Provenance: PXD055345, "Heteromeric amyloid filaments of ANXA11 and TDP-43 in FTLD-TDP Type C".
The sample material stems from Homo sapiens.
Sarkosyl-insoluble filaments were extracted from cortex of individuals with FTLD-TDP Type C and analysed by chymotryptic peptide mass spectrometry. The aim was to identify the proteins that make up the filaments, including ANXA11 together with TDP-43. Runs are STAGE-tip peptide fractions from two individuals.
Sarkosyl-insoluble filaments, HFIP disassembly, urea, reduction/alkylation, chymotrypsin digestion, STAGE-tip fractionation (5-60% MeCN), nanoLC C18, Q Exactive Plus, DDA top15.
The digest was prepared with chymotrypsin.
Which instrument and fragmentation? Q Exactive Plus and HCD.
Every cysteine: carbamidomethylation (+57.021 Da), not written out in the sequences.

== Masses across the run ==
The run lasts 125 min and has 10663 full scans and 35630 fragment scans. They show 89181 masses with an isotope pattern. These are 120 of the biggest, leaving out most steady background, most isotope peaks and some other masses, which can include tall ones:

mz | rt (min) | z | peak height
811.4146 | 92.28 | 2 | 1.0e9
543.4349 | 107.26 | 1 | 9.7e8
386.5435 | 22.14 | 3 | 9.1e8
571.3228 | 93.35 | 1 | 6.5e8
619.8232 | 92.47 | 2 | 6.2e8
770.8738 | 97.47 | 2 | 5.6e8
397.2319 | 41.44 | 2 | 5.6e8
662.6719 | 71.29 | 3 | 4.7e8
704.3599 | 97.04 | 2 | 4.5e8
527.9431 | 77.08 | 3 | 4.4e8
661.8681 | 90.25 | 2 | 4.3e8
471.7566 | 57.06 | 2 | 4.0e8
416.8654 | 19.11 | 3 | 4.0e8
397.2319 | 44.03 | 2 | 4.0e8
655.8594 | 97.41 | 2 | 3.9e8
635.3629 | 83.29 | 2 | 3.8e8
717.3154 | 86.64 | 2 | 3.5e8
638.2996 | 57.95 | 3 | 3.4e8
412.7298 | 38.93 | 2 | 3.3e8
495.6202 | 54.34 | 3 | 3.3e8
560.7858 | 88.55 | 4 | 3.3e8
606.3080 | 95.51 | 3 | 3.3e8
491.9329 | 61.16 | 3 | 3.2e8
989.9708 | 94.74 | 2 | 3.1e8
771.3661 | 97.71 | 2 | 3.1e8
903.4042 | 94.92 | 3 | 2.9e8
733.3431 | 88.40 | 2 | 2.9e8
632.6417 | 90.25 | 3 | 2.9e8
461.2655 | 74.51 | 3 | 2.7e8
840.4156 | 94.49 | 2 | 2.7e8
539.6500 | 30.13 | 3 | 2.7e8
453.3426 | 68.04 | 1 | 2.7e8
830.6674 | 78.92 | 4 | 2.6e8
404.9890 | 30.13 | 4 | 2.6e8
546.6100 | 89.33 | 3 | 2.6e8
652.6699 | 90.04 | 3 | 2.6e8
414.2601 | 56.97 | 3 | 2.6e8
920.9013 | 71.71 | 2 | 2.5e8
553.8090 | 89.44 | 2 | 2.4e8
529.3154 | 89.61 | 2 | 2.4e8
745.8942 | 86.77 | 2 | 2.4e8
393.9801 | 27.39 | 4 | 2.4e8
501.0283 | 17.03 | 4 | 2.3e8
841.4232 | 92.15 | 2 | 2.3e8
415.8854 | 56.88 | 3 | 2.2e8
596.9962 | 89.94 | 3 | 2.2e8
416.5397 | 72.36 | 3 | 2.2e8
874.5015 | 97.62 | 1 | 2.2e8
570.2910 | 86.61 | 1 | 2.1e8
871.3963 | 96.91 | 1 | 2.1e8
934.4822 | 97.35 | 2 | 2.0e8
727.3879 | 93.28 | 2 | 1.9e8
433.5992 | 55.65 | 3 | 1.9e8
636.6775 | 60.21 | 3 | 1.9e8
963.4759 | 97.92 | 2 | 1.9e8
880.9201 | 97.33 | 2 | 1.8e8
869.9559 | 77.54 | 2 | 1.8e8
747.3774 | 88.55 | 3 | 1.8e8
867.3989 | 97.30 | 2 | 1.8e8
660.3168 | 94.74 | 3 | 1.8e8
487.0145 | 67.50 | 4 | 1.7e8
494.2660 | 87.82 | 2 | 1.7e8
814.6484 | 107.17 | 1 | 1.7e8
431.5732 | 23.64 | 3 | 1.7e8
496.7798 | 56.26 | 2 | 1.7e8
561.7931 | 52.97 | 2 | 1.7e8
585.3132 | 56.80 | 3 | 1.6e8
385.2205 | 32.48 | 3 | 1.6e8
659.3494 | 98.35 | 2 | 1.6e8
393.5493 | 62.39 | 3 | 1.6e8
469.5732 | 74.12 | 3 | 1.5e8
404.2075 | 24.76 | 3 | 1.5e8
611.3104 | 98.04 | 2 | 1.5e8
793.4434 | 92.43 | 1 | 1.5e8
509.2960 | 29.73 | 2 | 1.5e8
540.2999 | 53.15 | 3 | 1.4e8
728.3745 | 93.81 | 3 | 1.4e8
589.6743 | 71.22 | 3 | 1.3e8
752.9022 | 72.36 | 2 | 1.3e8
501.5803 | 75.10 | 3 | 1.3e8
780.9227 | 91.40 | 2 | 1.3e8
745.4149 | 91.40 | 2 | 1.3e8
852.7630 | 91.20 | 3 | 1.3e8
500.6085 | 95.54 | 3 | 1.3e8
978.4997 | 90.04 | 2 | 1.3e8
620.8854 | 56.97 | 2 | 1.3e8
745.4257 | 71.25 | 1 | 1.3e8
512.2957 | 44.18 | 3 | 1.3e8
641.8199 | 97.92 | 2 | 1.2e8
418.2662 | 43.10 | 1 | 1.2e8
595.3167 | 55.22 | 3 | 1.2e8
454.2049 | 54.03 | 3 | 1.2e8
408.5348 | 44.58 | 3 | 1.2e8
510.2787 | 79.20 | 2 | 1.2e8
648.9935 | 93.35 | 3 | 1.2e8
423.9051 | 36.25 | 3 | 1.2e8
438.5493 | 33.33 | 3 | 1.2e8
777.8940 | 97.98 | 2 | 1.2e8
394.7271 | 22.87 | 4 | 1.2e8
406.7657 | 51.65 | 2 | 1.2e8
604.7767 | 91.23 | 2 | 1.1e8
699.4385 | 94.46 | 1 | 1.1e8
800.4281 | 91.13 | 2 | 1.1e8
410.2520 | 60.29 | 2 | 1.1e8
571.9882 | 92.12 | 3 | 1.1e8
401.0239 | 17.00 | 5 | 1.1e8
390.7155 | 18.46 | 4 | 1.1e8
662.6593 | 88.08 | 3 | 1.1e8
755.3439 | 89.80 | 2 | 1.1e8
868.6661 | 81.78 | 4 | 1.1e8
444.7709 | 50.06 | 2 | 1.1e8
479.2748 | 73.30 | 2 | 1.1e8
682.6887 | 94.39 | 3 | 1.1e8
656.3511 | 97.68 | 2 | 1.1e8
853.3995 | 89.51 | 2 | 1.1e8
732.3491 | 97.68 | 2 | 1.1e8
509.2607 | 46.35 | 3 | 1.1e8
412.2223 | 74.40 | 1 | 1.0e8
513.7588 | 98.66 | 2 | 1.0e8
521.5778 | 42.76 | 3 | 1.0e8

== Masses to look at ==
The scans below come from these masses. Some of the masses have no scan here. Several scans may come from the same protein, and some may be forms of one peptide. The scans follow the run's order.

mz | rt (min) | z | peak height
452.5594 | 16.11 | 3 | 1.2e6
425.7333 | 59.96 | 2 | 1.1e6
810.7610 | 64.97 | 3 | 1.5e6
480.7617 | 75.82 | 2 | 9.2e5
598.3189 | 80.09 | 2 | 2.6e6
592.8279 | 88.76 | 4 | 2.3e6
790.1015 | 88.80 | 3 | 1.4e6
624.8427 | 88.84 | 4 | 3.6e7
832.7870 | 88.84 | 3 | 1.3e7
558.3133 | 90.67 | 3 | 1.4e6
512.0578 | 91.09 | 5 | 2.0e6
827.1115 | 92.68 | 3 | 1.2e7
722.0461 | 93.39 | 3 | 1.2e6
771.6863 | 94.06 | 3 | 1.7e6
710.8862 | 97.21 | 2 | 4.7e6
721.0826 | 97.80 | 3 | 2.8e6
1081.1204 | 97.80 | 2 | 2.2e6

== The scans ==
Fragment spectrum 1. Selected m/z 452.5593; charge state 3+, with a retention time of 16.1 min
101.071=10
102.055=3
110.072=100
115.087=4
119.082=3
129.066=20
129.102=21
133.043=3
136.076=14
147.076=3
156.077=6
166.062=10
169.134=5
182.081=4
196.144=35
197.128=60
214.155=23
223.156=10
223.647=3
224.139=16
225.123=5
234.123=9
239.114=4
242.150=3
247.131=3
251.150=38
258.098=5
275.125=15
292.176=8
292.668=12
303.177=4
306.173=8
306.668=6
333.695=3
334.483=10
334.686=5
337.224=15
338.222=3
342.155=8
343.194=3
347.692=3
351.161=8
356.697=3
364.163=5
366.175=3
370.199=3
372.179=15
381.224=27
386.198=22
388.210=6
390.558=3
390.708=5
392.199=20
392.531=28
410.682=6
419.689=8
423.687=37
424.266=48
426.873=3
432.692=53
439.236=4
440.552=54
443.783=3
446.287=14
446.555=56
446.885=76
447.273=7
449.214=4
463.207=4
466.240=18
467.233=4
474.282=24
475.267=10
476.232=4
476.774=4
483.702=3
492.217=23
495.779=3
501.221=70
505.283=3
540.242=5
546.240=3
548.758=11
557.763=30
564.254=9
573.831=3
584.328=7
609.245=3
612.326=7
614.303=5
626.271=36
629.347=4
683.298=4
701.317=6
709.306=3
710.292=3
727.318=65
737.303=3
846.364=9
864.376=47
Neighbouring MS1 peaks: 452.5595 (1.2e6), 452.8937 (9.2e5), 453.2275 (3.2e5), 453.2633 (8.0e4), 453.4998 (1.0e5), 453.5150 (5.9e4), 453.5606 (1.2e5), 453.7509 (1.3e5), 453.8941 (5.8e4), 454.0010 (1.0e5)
Fragment ions: y1 +Y 182.081, y3 +QR 466.240, y4 +C 626.271, y5 +T 727.318, y5 2+ 364.163, y6 +H 864.376, y6 2+ 432.692, y7 2+ +H 501.221, y7 3+ 334.483, y8 2+ +L 557.763, y8 3+ 372.179, y9 2+ +I 614.303, b2 +QI 242.150, b5 +LHH 629.347, y3-NH3 449.214, y4-NH3 609.245, y5-H2O 709.306, y5-NH3 710.292, y6-H2O 846.364, y6-H2O 2+ 423.687, y7-H2O 2+ 492.217, y8-H2O 2+ 548.758, b2-H2O 224.139, b2-NH3 225.123, b3-H2O 337.224, b4-H2O 474.282, b4-NH3 475.267, b5-NH3 612.326, b5-H2O 2+ 306.173, b5-NH3 2+ 306.668, b6-H2O 2+ 356.697, a1 101.071, a2 214.155, prec-H2O 3+ 446.555, prec-NH3 3+ 446.885, int LH-CO 223.156, int HT 239.114, int HH-CO 247.131, int LH 251.150, int HH 275.125, int LHH 388.210, imm. H 110.072, imm. C(cam) 133.043, imm. Y 136.076
Match: QILHHTCQRY (0.99)
Protein: Syntaxin-binding protein 6 (STXBP6, Q8NFX7)

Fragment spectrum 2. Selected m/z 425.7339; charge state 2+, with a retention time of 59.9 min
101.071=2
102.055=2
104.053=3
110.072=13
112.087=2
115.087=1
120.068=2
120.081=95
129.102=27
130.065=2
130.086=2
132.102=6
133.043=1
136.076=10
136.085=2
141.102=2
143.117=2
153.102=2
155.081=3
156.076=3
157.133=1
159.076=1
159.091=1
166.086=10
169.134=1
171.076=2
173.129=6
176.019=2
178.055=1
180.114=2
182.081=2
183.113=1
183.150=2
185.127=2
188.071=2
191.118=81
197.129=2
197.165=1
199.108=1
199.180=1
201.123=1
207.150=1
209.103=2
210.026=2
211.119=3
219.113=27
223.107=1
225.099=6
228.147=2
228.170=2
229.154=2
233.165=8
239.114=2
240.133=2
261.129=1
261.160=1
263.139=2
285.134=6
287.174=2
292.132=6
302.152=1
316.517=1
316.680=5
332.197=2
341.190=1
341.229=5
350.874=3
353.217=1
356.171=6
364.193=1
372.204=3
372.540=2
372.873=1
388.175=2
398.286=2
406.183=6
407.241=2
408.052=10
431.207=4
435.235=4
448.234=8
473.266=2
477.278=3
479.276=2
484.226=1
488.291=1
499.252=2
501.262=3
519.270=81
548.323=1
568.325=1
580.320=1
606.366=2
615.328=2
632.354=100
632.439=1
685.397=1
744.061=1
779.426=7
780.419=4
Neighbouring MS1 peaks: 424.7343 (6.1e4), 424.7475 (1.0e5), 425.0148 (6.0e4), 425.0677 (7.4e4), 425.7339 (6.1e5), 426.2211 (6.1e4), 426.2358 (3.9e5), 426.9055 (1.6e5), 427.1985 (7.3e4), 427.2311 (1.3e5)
Fragment ions: y1 +L 132.102, y2 +C 292.132, y3 +R 448.234, y4 +A 519.270, y5 +I 632.354, y5 2+ 316.680, y6 +F 779.426, b2 +AF 219.113, b3 +I 332.197, y3-NH3 431.207, y4-H2O 501.262, y5-NH3 615.328, a2 191.118, int IA-CO 157.133, int IA 185.127, int AR 228.147, int FI-CO 233.165, int FI 261.160, int IAR 341.229, int ARC 388.175, imm. R-NH3 112.087, imm. F 120.081, imm. C(cam) 133.043
Match: AFIARCL (0.50) or AFLARCL (0.50)
Protein: Calcium homeostasis modulator protein 3 (CALHM3, Q86XJ0) (or a close relative)

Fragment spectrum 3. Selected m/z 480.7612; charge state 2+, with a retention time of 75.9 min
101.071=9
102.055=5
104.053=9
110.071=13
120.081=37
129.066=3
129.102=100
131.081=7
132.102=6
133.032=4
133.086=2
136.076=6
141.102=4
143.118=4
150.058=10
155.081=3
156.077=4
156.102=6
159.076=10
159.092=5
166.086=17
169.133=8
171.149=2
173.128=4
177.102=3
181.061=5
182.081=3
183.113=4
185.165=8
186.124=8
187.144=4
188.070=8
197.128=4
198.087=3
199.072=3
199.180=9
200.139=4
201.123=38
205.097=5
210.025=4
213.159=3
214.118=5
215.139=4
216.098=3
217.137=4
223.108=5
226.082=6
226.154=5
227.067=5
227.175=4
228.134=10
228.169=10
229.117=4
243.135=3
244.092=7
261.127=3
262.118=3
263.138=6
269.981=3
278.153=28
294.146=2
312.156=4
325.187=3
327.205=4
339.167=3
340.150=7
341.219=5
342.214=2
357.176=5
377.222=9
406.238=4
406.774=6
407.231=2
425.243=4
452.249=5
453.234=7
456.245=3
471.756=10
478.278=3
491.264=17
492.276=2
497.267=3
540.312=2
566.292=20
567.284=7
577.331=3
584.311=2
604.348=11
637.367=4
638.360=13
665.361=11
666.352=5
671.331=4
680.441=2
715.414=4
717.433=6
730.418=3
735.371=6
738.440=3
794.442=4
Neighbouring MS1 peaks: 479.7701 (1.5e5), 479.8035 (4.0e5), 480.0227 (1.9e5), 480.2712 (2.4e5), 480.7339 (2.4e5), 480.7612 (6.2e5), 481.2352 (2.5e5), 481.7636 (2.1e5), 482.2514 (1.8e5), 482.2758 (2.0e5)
Fragment ions: y1 +M 150.058, y2 +K 278.153, y3 +V 377.222, y4 +N 491.264, y5 +L 604.348, y6 +L 717.433, b2 +QD 244.092, b3 +L 357.176, b7 2+ 406.238, y2-NH3 261.127, b2-H2O 226.082, b2-NH3 227.067, b3-H2O 339.167, b3-NH3 340.150, b4-H2O 452.249, b4-NH3 453.234, b5-H2O 566.292, b6-H2O 665.361, b6-NH3 666.352, b7-NH3 794.442, a1 101.071, a2 216.098, prec-H2O 2+ 471.756, int LNV 327.205, int LLN 341.219, int NVK 342.214, int DLLN 456.245, imm. M 104.053
Match: QDLLNVKM (0.99)
Protein: Alpha-internexin (INA, Q16352) (or a close relative)

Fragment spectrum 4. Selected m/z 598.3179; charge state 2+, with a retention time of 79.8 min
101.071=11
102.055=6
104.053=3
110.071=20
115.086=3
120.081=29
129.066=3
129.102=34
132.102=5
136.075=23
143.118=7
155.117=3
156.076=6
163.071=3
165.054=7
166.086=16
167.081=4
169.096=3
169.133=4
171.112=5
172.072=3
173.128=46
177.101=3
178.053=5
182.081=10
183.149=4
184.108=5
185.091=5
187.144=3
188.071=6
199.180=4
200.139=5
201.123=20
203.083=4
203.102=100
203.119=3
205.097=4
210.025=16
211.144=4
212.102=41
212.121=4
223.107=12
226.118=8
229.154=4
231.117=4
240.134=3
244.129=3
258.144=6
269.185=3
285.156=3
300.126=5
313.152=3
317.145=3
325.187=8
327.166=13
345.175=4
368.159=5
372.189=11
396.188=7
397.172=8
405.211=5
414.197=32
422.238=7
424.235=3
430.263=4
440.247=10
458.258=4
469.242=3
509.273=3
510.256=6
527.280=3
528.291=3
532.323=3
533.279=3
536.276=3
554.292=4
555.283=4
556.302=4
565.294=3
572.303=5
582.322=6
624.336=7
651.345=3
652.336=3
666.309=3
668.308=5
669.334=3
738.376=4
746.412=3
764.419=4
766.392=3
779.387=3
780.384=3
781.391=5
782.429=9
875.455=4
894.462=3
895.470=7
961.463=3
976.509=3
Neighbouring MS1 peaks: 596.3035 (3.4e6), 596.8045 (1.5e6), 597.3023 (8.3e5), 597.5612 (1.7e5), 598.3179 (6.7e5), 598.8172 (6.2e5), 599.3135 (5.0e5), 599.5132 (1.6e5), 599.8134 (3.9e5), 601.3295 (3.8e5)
Fragment ions: y2 +PS 203.102, y3 +N 317.145, y4 +P 414.197, y5 +L 527.280, y6 +P 624.336, y7 +N 738.376, b2 +SI 201.123, b4 +SG 345.175, b5 +L 458.258, b6 +N 572.303, b8 +PL 782.429, y2-H2O 185.091, y4-H2O 396.188, y4-NH3 397.172, y5-H2O 509.273, y5-NH3 510.256, b4-H2O 327.166, b5-H2O 440.247, b6-H2O 554.292, b6-NH3 555.283, b7-H2O 651.345, b7-NH3 652.336, b8-H2O 764.419, b10-NH3 976.509, a2 173.128, a5 430.263, int ISG-H2O 240.134, int ISG 258.144, int GLN 285.156, int LNP 325.187, int SGLN 372.189, int NPLP 422.238
Match: SISGLNPLPNPS (0.98)
Protein: Alpha-internexin (INA, Q16352)

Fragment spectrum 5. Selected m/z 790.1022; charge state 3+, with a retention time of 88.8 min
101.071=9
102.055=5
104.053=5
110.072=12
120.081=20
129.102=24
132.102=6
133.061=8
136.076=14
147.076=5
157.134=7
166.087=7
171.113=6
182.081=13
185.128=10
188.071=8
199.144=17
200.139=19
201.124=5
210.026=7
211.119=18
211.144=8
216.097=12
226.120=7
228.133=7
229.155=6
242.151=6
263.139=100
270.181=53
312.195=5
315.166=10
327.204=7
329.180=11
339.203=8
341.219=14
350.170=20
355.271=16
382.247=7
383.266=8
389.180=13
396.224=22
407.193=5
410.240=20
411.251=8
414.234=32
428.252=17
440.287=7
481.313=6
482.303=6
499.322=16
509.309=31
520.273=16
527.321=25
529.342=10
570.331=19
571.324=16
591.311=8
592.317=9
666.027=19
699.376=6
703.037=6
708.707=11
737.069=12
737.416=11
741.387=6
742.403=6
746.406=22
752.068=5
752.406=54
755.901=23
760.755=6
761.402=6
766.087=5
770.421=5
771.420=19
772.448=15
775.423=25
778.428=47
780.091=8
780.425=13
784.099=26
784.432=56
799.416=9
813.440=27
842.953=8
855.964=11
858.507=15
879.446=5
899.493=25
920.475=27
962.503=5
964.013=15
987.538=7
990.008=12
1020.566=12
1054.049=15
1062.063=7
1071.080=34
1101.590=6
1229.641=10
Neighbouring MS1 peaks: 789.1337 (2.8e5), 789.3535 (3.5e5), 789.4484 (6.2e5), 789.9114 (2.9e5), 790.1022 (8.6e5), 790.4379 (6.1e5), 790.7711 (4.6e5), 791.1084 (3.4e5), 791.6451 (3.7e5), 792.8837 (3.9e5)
Fragment ions: y1 +L 132.102, y4 +RQI 529.342, y7 +SLE 858.507, y8 +E 987.538, y9 +N 1101.590, y11 +GA 1229.641, y14 2+ +GLR 778.428, y15 2+ +E 842.953, y16 2+ +I 899.493, y17 2+ +E 964.013, y18 2+ +I 1020.566, y19 2+ +T 1071.080, b5 571.324, b7 +IE 813.440, b10 2+ +GLR 570.331, b14 2+ 755.901, b15 2+ +S 799.416, b16 2+ +L 855.964, b17 2+ +E 920.475, y19-H2O 2+ 1062.063, b2-NH3 211.119, b18-NH3 2+ 990.008, b19-NH3 2+ 1054.049, prec-H2O 3+ 784.099, prec-NH3 3+ 784.432, imm. Q 101.071, imm. E 102.055
Match: ARTIEIEGLRGANESLERQIL (0.99)
Protein: Alpha-internexin (INA, Q16352)

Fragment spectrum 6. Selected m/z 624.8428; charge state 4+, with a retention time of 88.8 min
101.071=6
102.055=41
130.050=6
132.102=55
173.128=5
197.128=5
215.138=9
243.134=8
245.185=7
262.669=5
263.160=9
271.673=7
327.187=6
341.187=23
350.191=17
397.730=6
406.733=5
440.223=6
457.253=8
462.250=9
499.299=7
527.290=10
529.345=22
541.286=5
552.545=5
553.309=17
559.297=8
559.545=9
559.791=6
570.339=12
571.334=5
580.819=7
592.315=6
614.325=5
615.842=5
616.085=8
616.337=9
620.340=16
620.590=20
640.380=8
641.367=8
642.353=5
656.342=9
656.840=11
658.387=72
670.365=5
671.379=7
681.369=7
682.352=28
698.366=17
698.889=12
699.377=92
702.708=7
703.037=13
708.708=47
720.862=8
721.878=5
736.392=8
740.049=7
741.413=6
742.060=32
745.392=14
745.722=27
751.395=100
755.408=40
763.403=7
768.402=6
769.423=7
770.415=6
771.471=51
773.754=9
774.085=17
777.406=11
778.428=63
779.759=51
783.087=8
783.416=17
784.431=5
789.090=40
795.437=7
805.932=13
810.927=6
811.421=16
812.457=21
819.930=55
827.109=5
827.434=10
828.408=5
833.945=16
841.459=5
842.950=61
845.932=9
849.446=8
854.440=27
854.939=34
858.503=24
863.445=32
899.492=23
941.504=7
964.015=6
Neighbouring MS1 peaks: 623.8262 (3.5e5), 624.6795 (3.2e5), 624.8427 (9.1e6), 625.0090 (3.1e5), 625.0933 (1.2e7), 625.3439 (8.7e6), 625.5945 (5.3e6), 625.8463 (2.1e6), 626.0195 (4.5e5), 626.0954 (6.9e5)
Compared with scan 5, this peptide measures about 128.06 Da heavier. Shared peaks include scan 5's y1, y4, y7, y14 2+, y15 2+, y16 2+ and y17 2+. Moved by the same mass, divided by the ion's charge: that scan's b5 to 699.377 (b6 here), b7 to 941.504 (b8 here), b14 2+ to 819.930 (b15 2+ here), b15 2+ to 863.445 (b16 2+ here).
Fragment ions: y1 +L 132.102, y2 +I 245.185, y4 +RQ 529.345, y5 +E 658.387, y6 +L 771.471, y7 +S 858.503, y14 2+ 778.428, y15 2+ +E 842.950, y16 2+ +I 899.492, y17 2+ +E 964.015, b4 457.253, b5 +I 570.339, b6 +E 699.377, b6 2+ 350.191, b7 +I 812.457, b7 2+ 406.733, b8 +E 941.504, b14 2+ 755.408, b15 2+ +E 819.930, b16 2+ +S 863.445, b19 3+ +LER 708.708, b20 3+ +Q 751.395, b21 3+ +I 789.090, y5-H2O 640.380, y5-NH3 641.367, y13-NH3 2+ 741.413, y14-H2O 2+ 769.423, y15-H2O 2+ 833.945, b4-NH3 440.223, b5-NH3 553.309, b6-H2O 681.369, b6-NH3 682.352, b6-H2O 2+ 341.187, b7-NH3 795.437, b7-H2O 2+ 397.730, b8-H2O 2+ 462.250, b15-H2O 2+ 810.927, b15-NH3 2+ 811.421, b16-H2O 2+ 854.440, b16-NH3 2+ 854.939, a1 101.071, a6 671.379, prec-H2O 4+ 620.340, prec-NH3 4+ 620.590, int TI-H2O 197.128, int TI 215.138, int IE 243.134, int LERQ 527.290, imm. E 102.055
Match: QARTIEIEGLRGANESLERQIL (0.99)
Protein: Alpha-internexin (INA, Q16352)

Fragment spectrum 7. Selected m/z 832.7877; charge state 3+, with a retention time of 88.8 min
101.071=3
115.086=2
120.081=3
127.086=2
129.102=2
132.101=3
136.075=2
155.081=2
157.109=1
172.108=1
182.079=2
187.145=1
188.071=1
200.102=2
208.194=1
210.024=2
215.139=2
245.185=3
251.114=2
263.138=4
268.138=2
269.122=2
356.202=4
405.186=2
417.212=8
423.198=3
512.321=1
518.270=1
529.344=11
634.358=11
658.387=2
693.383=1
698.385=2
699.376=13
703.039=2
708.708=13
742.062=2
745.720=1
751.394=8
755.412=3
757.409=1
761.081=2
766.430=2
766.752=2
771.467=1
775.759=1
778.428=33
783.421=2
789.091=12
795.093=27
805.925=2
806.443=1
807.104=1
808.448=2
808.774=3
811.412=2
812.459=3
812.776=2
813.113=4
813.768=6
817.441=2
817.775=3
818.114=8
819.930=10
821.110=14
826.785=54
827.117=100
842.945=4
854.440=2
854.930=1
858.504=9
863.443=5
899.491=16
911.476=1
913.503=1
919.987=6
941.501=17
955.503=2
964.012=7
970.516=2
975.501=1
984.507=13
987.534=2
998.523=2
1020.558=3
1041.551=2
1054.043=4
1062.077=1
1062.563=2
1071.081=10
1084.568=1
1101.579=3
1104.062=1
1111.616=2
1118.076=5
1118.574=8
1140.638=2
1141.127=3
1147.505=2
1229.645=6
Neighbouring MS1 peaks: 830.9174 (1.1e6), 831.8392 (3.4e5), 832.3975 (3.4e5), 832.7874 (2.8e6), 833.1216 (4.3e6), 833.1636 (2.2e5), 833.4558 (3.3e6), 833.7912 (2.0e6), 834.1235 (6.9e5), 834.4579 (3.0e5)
Same neutral mass as scan 6, at another charge and at about the same time. Recurring here: scan 6's y4, y5, y6, y7, y14 2+, y15 2+, y16 2+ and y17 2+.
Fragment ions: y1 +L 132.101, y2 +I 245.185, y4 +RQ 529.344, y5 +E 658.387, y6 +L 771.467, y7 +S 858.504, y8 +E 987.534, y9 +N 1101.579, y11 +GA 1229.645, y12 2+ +R 693.383, y14 2+ +GL 778.428, y15 2+ +E 842.945, y16 2+ +I 899.491, y17 2+ +E 964.012, y18 2+ +I 1020.558, y19 2+ +T 1071.081, b2 +QA 200.102, b3 +R 356.202, b6 +TIE 699.376, b7 +I 812.459, b8 +E 941.501, b9 +G 998.523, b10 +L 1111.616, b11 2+ +R 634.358, b13 2+ +GA 698.385, b14 2+ +N 755.412, b15 2+ +E 819.930, b16 2+ +S 863.443, b17 2+ +L 919.987, b18 2+ +E 984.507, b19 2+ +R 1062.563, y4-NH3 512.321, y8-NH3 970.516, y9-NH3 1084.568, y17-NH3 2+ 955.503, y19-H2O 2+ 1062.077, b15-NH3 2+ 811.412, b16-H2O 2+ 854.440, b16-NH3 2+ 854.930, b17-NH3 2+ 911.476, b18-H2O 2+ 975.501, b19-NH3 2+ 1054.043, b20-NH3 2+ 1118.076, a1 101.071, a2 172.108, a8 913.503, prec-H2O 3+ 826.785, prec-NH3 3+ 827.117, int TI-CO 187.145, int TI 215.139, b20-NH3 2+ 13C 1118.574
Match: QARTIEIEGLRGANESLERQIL (0.98)
Protein: Alpha-internexin (INA, Q16352)

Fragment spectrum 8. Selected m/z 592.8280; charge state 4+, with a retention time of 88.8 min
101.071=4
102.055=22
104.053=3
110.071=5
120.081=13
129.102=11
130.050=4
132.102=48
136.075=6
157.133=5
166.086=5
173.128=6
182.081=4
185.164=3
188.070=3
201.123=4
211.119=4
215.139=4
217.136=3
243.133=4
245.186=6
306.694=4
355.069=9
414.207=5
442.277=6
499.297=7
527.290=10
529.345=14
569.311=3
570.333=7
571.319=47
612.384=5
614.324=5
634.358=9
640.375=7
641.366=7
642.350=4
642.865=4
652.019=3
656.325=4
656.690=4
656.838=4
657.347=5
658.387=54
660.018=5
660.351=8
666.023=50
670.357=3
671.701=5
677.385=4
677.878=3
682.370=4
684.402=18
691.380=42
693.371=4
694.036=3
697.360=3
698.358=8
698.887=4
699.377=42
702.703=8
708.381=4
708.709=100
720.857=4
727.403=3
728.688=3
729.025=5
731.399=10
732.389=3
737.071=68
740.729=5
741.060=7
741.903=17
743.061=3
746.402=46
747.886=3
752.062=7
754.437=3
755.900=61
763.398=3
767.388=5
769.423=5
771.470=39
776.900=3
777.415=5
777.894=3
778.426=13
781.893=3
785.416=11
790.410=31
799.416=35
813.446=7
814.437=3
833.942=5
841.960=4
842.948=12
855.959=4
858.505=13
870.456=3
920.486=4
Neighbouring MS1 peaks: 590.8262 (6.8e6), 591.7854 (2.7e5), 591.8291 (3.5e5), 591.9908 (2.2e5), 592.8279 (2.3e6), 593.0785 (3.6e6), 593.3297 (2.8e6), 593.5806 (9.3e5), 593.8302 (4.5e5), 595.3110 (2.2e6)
The same neutral mass as scan 5, in a different charge state and at about the same time. Recurring here: scan 5's b15 2+, b16 2+, b17 2+, y1, y4, y7, y14 2+ and y15 2+.
Fragment ions: y1 +L 132.102, y2 +I 245.186, y4 +RQ 529.345, y5 +E 658.387, y6 +L 771.470, y7 +S 858.505, y12 2+ 693.371, y14 2+ +GL 778.426, y15 2+ +E 842.948, b4 442.277, b5 +E 571.319, b6 +I 684.402, b7 +E 813.446, b10 2+ +GLR 570.333, b12 2+ +GA 634.358, b13 2+ +N 691.380, b14 2+ +E 755.900, b15 2+ +S 799.416, b16 2+ +L 855.959, b17 2+ +E 920.486, b18 3+ +R 666.023, b19 3+ +Q 708.709, b20 3+ +I 746.402, y5-H2O 640.375, y5-NH3 641.366, y14-H2O 2+ 769.423, y15-H2O 2+ 833.942, b2-NH3 211.119, b13-H2O 2+ 682.370, b15-H2O 2+ 790.410, int SL-CO 173.128, int SL 201.123, int TI 215.139, int IE 243.133, int ERQ 414.207, int LERQ 527.290, imm. Q 101.071, imm. E 102.055
Match: ARTIEIEGLRGANESLERQIL (0.99)
Protein: Alpha-internexin (INA, Q16352)

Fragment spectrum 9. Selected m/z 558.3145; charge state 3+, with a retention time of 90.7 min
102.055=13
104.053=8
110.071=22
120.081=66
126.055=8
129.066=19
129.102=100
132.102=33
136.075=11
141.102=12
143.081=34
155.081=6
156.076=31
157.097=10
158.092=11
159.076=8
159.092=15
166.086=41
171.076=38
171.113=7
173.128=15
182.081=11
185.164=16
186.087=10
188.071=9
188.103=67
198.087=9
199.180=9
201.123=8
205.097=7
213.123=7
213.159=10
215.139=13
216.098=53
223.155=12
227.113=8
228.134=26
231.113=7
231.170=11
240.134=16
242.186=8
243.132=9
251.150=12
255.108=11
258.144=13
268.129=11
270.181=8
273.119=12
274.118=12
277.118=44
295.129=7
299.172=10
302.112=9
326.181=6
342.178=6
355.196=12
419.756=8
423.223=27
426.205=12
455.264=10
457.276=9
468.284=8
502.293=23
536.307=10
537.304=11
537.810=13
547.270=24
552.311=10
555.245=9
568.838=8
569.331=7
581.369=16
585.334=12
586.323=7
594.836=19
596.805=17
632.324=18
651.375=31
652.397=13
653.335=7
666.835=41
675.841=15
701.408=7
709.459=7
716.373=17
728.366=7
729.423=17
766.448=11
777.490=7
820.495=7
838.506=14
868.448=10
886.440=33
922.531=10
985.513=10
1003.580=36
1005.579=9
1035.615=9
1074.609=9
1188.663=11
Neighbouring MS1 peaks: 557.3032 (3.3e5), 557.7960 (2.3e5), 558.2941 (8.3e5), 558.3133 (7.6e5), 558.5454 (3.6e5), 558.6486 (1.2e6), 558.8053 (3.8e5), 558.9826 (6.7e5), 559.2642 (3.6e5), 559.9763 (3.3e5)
Fragment ions: y1 +F 166.086, y2 +E 295.129, y3 +K 423.223, y4 +I 536.307, y6 +KI 777.490, y8 +PE 1003.580, y8 2+ 502.293, y9 +A 1074.609, y9 2+ 537.810, y10 +N 1188.663, y10 2+ 594.836, y11 2+ +I 651.375, y13 2+ +GV 729.423, b2 +NT 216.098, b3 +G 273.119, y2-H2O 277.118, y10-NH3 2+ 586.323, b2-H2O 198.087, b3-H2O 255.108, a2 188.103, prec-H2O 3+ 552.311, int TGV-H2O 240.134, int TGV 258.144, int GVI 270.181, int INA 299.172, int PEK 355.196, int PEKI 468.284, int PEKII 581.369, int PEKIIK 709.459, imm. E 102.055, imm. F 120.081
Match: NTGVINAPEKIIKEF (0.99)
Protein: Solute carrier family 2, facilitated glucose transporter member 3 (SLC2A3, P11169)

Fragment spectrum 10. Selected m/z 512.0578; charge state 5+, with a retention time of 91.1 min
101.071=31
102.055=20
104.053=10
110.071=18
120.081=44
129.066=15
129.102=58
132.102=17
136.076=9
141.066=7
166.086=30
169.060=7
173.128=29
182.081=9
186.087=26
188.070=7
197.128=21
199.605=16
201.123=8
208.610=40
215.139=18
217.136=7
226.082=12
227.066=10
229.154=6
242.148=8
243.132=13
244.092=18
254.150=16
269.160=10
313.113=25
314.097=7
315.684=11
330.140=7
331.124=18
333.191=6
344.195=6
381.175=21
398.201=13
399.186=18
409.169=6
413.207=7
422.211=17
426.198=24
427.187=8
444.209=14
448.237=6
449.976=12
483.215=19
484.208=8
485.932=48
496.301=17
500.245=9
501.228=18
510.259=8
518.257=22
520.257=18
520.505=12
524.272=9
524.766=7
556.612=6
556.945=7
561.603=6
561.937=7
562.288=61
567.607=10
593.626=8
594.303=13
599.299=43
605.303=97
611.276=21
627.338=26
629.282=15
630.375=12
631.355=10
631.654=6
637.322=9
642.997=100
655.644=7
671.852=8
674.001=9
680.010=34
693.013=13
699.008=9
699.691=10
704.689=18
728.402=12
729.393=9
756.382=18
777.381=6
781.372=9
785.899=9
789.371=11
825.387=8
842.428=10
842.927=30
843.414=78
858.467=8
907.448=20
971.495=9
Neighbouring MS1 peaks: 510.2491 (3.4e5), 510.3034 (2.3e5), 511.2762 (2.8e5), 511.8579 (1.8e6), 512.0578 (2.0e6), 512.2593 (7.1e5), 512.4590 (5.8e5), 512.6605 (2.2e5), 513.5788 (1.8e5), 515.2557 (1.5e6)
Fragment ions: y1 +L 132.102, y2 +H 269.160, y4 +AR 496.301, y5 +M 627.338, y6 +E 756.382, y7 +S 843.414, y7 2+ 422.211, y8 +K 971.495, y11 2+ +RNT 671.852, y11 3+ 448.237, y12 2+ +L 728.402, y12 3+ 485.932, y13 2+ +D 785.899, y13 3+ 524.272, y14 2+ +N 842.927, y14 3+ 562.288, y15 2+ +E 907.448, y15 3+ 605.303, y16 3+ +L 642.997, y18 3+ +GQ 704.689, b2 +QD 244.092, b3 +S 331.124, b4 +I 444.209, b5 +G 501.228, b6 +Q 629.282, y7-H2O 2+ 413.207, b2-H2O 226.082, b2-NH3 227.066, b3-H2O 313.113, b3-NH3 314.097, b4-H2O 426.198, b4-NH3 427.187, b5-H2O 483.215, b5-NH3 484.208, b6-H2O 611.276, a1 101.071, int SI-CO 173.128, int GQ 186.087, int SI 201.123, int LE-CO 215.139, int QL 242.148, int LE 243.132, imm. E 102.055, imm. M 104.053, imm. H 110.071
Match: QDSIGQLENDLRNTKSEMARHL selected as M+1 (0.99)
Protein: Alpha-internexin (INA, Q16352)

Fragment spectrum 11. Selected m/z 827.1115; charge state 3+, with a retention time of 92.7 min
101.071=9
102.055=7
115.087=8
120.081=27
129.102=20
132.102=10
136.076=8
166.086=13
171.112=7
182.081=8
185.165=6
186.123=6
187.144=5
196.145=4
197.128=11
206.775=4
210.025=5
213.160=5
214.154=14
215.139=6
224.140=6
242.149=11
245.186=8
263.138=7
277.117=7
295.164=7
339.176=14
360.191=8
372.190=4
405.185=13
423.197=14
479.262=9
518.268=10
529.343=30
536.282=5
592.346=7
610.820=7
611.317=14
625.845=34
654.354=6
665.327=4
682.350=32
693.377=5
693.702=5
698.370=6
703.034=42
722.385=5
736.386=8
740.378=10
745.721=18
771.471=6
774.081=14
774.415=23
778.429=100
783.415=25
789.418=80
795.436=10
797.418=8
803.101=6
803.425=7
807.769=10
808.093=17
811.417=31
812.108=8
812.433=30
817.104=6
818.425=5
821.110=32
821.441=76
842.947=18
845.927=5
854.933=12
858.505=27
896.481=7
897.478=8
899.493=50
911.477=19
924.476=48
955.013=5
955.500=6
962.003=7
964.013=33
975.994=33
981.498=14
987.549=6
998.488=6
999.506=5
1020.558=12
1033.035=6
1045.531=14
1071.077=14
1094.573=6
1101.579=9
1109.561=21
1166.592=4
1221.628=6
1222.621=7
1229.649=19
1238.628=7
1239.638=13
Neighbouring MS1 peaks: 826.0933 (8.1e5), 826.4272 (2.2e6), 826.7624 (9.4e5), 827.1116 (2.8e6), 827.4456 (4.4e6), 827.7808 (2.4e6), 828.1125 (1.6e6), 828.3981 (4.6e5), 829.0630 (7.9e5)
Against scan 7, the neutral mass is about 17.03 Da lighter. Shared peaks include that scan's y11, y12 2+, y14 2+, y15 2+, y16 2+, y17 2+, y18 2+ and y19 2+. Moved by the same mass: scan 7's b3 to 339.176, b6 to 682.350, b7 to 795.436, b8 to 924.476, b9 to 981.498.
Fragment ions: y1 +L 132.102, y2 +I 245.186, y4 +RQ 529.343, y6 +LE 771.471, y7 +S 858.505, y8 +E 987.549, y9 +N 1101.579, y11 +GA 1229.649, y12 2+ +R 693.377, y14 2+ +GL 778.429, y15 2+ +E 842.947, y16 2+ +I 899.493, y17 2+ +E 964.013, y18 2+ +I 1020.558, y19 2+ +T 1071.077, b3 +(pyro)-QAR 339.176, b6 +TIE 682.350, b7 +I 795.436, b8 +E 924.476, b9 +G 981.498, b10 +L 1094.573, b11 2+ +R 625.845, b12 2+ +G 654.354, b15 2+ +ANE 811.417, b16 2+ +S 854.933, b17 2+ +L 911.477, b18 2+ +E 975.994, y17-H2O 2+ 955.013, y17-NH3 2+ 955.500, b4-NH3 423.197, b5-NH3 536.282, b6-NH3 665.327, b16-H2O 2+ 845.927, b19-NH3 2+ 1045.531, b20-NH3 2+ 1109.561, a8 896.481, prec-H2O 3+ 821.110, prec-NH3 3+ 821.441, int GL 171.112, int TI-CO 187.144, int TI-H2O 197.128, int QI-CO 214.154, int TI 215.139, int QI 242.149, imm. Q 101.071, imm. E 102.055, a8 13C 897.478
Match: (pyro)-QARTIEIEGLRGANESLERQIL (0.99)
Protein: Alpha-internexin (INA, Q16352)

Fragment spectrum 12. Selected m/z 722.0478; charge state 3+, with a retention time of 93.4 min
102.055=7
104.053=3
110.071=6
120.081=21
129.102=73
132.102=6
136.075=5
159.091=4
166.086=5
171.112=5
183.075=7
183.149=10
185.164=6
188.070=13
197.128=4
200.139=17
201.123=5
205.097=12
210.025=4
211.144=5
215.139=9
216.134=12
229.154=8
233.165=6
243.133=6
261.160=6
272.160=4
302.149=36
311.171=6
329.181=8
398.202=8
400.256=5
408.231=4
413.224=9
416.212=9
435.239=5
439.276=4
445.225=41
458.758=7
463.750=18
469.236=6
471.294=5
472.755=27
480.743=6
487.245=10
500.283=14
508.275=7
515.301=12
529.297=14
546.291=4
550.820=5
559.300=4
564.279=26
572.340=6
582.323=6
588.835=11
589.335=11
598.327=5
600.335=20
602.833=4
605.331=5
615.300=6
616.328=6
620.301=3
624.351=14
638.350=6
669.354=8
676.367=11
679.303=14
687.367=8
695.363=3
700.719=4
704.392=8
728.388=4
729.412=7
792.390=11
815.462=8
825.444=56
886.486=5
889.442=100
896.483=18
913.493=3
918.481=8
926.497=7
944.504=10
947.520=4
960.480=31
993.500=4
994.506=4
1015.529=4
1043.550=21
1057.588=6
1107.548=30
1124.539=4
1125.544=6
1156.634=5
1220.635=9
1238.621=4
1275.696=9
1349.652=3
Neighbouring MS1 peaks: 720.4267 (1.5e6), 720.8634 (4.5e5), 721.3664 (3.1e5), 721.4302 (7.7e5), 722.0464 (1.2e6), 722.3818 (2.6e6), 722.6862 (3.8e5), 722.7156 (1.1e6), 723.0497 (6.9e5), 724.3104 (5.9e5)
Fragment ions: y1 +L 132.102, y3 +RM(ox) 435.239, y4 +E 564.279, y5 +D 679.303, y6 +L 792.390, y7 +P 889.442, y7 2+ 445.225, y8 +A 960.480, y8 2+ 480.743, y9 +F 1107.548, y10 +I 1220.635, y16 2+ 918.481, b3 +(ac)-SAK 329.181, b4 +S 416.212, b5 +A 487.245, b6 +I 600.335, b7 +S 687.367, b8 +K 815.462, b8 2+ 408.231, b9 +E 944.504, b9 2+ 472.755, b10 +I 1057.588, b10 2+ 529.297, b11 2+ +F 602.833, b12 +A 1275.696, b12 2+ 638.350, y2-CH4SO 215.139, y4-CH4SO 500.283, y6-CH4SO 728.388, y7-CH4SO 825.444, y7-CH4SO 2+ 413.224, y8-CH4SO 896.483, y9-CH4SO 1043.550, y10-CH4SO 1156.634, y16-CH4SO 2+ 886.486, b2-H2O 183.075, b3-H2O 311.171, b4-H2O 398.202, b5-H2O 469.236, b6-H2O 582.323, b7-H2O 669.354, b9-H2O 926.497, b9-H2O 2+ 463.750, a1 102.055, a6 572.340, prec-CH4SO 3+ 700.719, int PL-CO 183.149, int AK 200.139, int IS 201.123, int PL 211.144, int KS 216.134, int IF-CO 233.165, int EI 243.133, int IF 261.160, int SAI 272.160, int KSAI 400.256, imm. M 104.053, imm. F 120.081
Match: (ac)-SAKSAISKEIFAPLDERM(ox)L (0.99)
Protein: Syntaxin-binding protein 6 (STXBP6, Q8NFX7)

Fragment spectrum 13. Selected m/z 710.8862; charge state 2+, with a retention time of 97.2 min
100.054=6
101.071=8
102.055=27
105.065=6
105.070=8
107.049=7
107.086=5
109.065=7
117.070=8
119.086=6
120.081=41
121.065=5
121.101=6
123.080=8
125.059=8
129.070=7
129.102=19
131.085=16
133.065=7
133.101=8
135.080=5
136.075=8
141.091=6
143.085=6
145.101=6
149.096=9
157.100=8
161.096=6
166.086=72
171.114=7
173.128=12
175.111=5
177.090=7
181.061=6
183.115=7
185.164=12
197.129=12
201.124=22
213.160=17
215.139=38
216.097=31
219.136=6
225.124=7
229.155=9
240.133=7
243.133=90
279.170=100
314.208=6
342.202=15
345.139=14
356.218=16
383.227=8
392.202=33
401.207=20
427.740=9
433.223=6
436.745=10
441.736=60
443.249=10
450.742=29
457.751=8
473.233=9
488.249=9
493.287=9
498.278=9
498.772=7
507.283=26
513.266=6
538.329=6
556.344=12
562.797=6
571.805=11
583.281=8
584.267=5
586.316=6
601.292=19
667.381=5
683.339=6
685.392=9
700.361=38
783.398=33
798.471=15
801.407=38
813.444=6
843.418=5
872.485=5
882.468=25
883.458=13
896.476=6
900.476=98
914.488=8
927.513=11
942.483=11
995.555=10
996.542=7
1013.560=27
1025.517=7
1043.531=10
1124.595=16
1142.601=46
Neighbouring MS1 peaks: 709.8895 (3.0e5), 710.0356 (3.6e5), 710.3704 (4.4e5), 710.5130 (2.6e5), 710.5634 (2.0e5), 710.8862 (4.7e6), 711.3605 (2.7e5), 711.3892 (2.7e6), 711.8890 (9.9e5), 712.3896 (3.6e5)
Fragment ions: y1 +F 166.086, y2 +L 279.170, b2 +SQ 216.097, b3 +E 345.139, b4 +K 473.233, b5 +Q 601.292, b6 +V 700.361, b7 +T 801.407, b7 2+ 401.207, b8 +V 900.476, b8 2+ 450.742, b9 +L 1013.560, b9 2+ 507.283, b10 +E 1142.601, b10 2+ 571.805, b5-H2O 583.281, b5-NH3 584.267, b6-NH3 683.339, b7-H2O 783.398, b7-H2O 2+ 392.202, b8-H2O 882.468, b8-NH3 883.458, b8-H2O 2+ 441.736, b9-H2O 995.555, b9-NH3 996.542, b9-H2O 2+ 498.278, b9-NH3 2+ 498.772, b10-H2O 1124.595, b10-H2O 2+ 562.797, a8 872.485, int VT-CO 173.128, int VL-CO 185.164, int VT 201.124, int VL 213.160, int LE-CO 215.139, int LE-H2O 225.124, int LE 243.133, int TVL 314.208, int VLE 342.202, int LEL 356.218, int TVLE 443.249, imm. Q 101.071, imm. E 102.055, imm. F 120.081
Match: SQEKQVTVLELF (0.99)
Protein: Solute carrier family 2, facilitated glucose transporter member 3 (SLC2A3, P11169) (or a close relative)

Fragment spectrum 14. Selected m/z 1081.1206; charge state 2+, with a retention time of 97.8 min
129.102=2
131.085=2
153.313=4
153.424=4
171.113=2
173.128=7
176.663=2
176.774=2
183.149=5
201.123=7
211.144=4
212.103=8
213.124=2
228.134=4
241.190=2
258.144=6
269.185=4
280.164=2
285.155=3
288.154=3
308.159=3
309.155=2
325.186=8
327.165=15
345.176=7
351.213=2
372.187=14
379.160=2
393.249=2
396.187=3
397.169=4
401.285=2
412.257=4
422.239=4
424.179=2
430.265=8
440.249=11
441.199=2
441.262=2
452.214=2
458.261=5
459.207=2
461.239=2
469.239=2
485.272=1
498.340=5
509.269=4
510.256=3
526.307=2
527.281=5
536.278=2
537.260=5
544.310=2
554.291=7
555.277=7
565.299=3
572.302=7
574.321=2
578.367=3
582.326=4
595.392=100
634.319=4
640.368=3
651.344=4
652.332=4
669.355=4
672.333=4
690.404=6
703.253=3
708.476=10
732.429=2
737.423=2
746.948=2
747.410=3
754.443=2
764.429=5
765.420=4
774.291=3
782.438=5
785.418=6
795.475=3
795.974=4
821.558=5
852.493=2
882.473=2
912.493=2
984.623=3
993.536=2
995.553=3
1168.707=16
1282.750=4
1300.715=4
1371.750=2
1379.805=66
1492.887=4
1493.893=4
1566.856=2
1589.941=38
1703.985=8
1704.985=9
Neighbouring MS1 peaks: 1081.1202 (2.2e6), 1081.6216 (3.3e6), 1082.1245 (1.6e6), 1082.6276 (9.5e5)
Compared with scan 4, this peptide measures about 965.61 Da heavier. Recurring here: that scan's b2, b4, b5, b6 and b8. Moved by the same mass: scan 4's y2 to 1168.707 (y10 here), y3 to 1282.750 (y11 here), y4 to 1379.805 (y12 here), y5 to 1492.887 (y13 here), y6 to 1589.941 (y14 here).
Fragment ions: y3 +RIL 401.285, y4 +P 498.340, y5 +P 595.392, y6 +L 708.476, y7 +L 821.558, y8 +Y 984.623, y10 +PS 1168.707, y11 +N 1282.750, y12 +P 1379.805, y12 2+ 690.404, y13 +L 1492.887, y13 2+ 746.948, y14 +P 1589.941, y14 2+ 795.475, y15 +N 1703.985, y15 2+ 852.493, b2 +SI 201.123, b3 +S 288.154, b4 +G 345.176, b5 +L 458.261, b6 +N 572.302, b7 +P 669.355, b8 +L 782.438, b10 +PN 993.536, b15 1566.856, y5-NH3 578.367, b4-H2O 327.165, b5-H2O 440.249, b6-H2O 554.291, b6-NH3 555.277, b7-H2O 651.344, b7-NH3 652.332, b8-H2O 764.429, b8-NH3 765.420, a2 173.128, a5 430.265, a6 544.310, a8 754.443, int GL 171.113, int PL-CO 183.149, int PL 211.144, int NP 212.103, int LN 228.134, int ISG 258.144, int GLN 285.155, int PNP 309.155, int LNP 325.186, int PPR 351.213, int SGLN 372.187, int PNPS 396.187, int NPLP 422.239, int PSYL 461.239, int PSYLL 574.321, int PNPSYL 672.333, y14 2+ 13C 795.974, y13 13C 1493.893, y15 13C 1704.985
Match: SISGLNPLPNPSYLLPPRIL (0.99)
Protein: Alpha-internexin (INA, Q16352)

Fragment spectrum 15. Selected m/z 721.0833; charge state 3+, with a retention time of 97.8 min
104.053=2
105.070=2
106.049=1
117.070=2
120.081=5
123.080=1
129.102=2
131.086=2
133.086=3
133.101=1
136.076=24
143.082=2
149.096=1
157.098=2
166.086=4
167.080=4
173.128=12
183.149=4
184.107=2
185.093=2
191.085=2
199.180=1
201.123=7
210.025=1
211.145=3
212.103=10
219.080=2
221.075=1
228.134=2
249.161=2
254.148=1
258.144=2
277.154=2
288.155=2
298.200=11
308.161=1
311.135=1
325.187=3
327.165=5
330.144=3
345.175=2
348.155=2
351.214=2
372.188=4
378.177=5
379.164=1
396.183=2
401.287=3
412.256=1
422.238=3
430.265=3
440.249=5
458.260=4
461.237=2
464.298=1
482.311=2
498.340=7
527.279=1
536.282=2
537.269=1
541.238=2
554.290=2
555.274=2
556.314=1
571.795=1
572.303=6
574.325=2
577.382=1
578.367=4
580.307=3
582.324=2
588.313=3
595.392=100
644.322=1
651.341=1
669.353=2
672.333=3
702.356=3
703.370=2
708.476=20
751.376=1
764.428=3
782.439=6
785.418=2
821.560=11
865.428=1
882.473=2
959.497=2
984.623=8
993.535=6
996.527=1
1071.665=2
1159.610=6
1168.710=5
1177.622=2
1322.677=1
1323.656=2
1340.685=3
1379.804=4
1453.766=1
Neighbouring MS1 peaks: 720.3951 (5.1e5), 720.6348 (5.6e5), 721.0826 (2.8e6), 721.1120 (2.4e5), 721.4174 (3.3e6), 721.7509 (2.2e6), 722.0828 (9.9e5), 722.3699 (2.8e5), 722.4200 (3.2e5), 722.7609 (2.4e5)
Same neutral mass as scan 14, in a different charge state and at about the same time. Recurring here: that scan's y3, y4, y5, y6, y7, y8, y10 and y12.
Fragment ions: y3 +RIL 401.287, y4 +P 498.340, y5 +P 595.392, y5 2+ 298.200, y6 +L 708.476, y7 +L 821.560, y8 +Y 984.623, y10 +PS 1168.710, y12 +PN 1379.804, b2 +SI 201.123, b3 +S 288.155, b4 +G 345.175, b5 +L 458.260, b6 +N 572.303, b7 +P 669.353, b8 +L 782.439, b10 +PN 993.535, b12 +PS 1177.622, b13 +Y 1340.685, b14 +L 1453.766, y5-NH3 578.367, b4-H2O 327.165, b5-H2O 440.249, b6-H2O 554.290, b6-NH3 555.274, b7-H2O 651.341, b8-H2O 764.428, b12-H2O 1159.610, b13-H2O 1322.677, b13-NH3 1323.656, a2 173.128, a5 430.265, int PS-CO 157.098, int PS-H2O 167.080, int PL-CO 183.149, int NP-CO 184.107, int PS 185.093, int PL 211.145, int NP 212.103, int LN 228.134, int YL-CO 249.161, int ISG 258.144, int YL 277.154, int LNP 325.187, int PSY-H2O 330.144, int PSY 348.155, int PPR 351.214, int SGLN 372.188, int NPLP 422.238, int PSYL 461.237, int LPPR 464.298, int PSYLL 574.325, int PNPSYL 672.333, imm. Y 136.076
Match: SISGLNPLPNPSYLLPPRIL (0.99)
Protein: Alpha-internexin (INA, Q16352)

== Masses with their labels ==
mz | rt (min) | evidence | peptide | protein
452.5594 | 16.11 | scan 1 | QILHHTCQRY | STXBP6
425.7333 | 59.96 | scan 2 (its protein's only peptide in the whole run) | AFIARCL (I or L uncertain) | CALHM3 (or a close relative) (rests on one peptide)
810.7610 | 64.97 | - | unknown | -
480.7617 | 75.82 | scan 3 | QDLLNVKM | INA (or a close relative)
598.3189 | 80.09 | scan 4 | SISGLNPLPNPS | INA
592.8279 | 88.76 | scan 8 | ARTIEIEGLRGANESLERQIL | INA
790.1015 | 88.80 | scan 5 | ARTIEIEGLRGANESLERQIL | INA
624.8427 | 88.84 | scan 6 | QARTIEIEGLRGANESLERQIL | INA
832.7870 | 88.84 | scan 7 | QARTIEIEGLRGANESLERQIL | INA
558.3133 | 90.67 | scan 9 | NTGVINAPEKIIKEF | SLC2A3
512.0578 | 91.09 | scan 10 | QDSIGQLENDLRNTKSEMARHL selected as M+1 | INA
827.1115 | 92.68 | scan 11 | (pyro)-QARTIEIEGLRGANESLERQIL | INA
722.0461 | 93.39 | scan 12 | (ac)-SAKSAISKEIFAPLDERM(ox)L | STXBP6
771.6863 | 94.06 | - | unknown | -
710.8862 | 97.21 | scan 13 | SQEKQVTVLELF | SLC2A3 (or a close relative)
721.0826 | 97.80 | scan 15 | SISGLNPLPNPSYLLPPRIL | INA
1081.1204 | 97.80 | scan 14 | SISGLNPLPNPSYLLPPRIL | INA

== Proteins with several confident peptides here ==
- Scans 1 and 12: 2 peptides of Syntaxin-binding protein 6 (STXBP6, Q8NFX7). These scans cover residues 2-20 and 124-133 of its 210 residues.
- Scans 3, 4, 5, 6, 7, 8, 10, 11, 14 and 15: 6 peptides of Alpha-internexin (INA, Q16352). These scans cover residues 320-341, 355-376, 380-387 and 413-432 of its 499 residues. 1 of the peptides could also come from a close relative.
- Scans 9 and 13: 2 peptides of Solute carrier family 2, facilitated glucose transporter member 3 (SLC2A3, P11169). These scans cover residues 27-41 and 250-261 of its 496 residues. 1 of the peptides could also come from a close relative.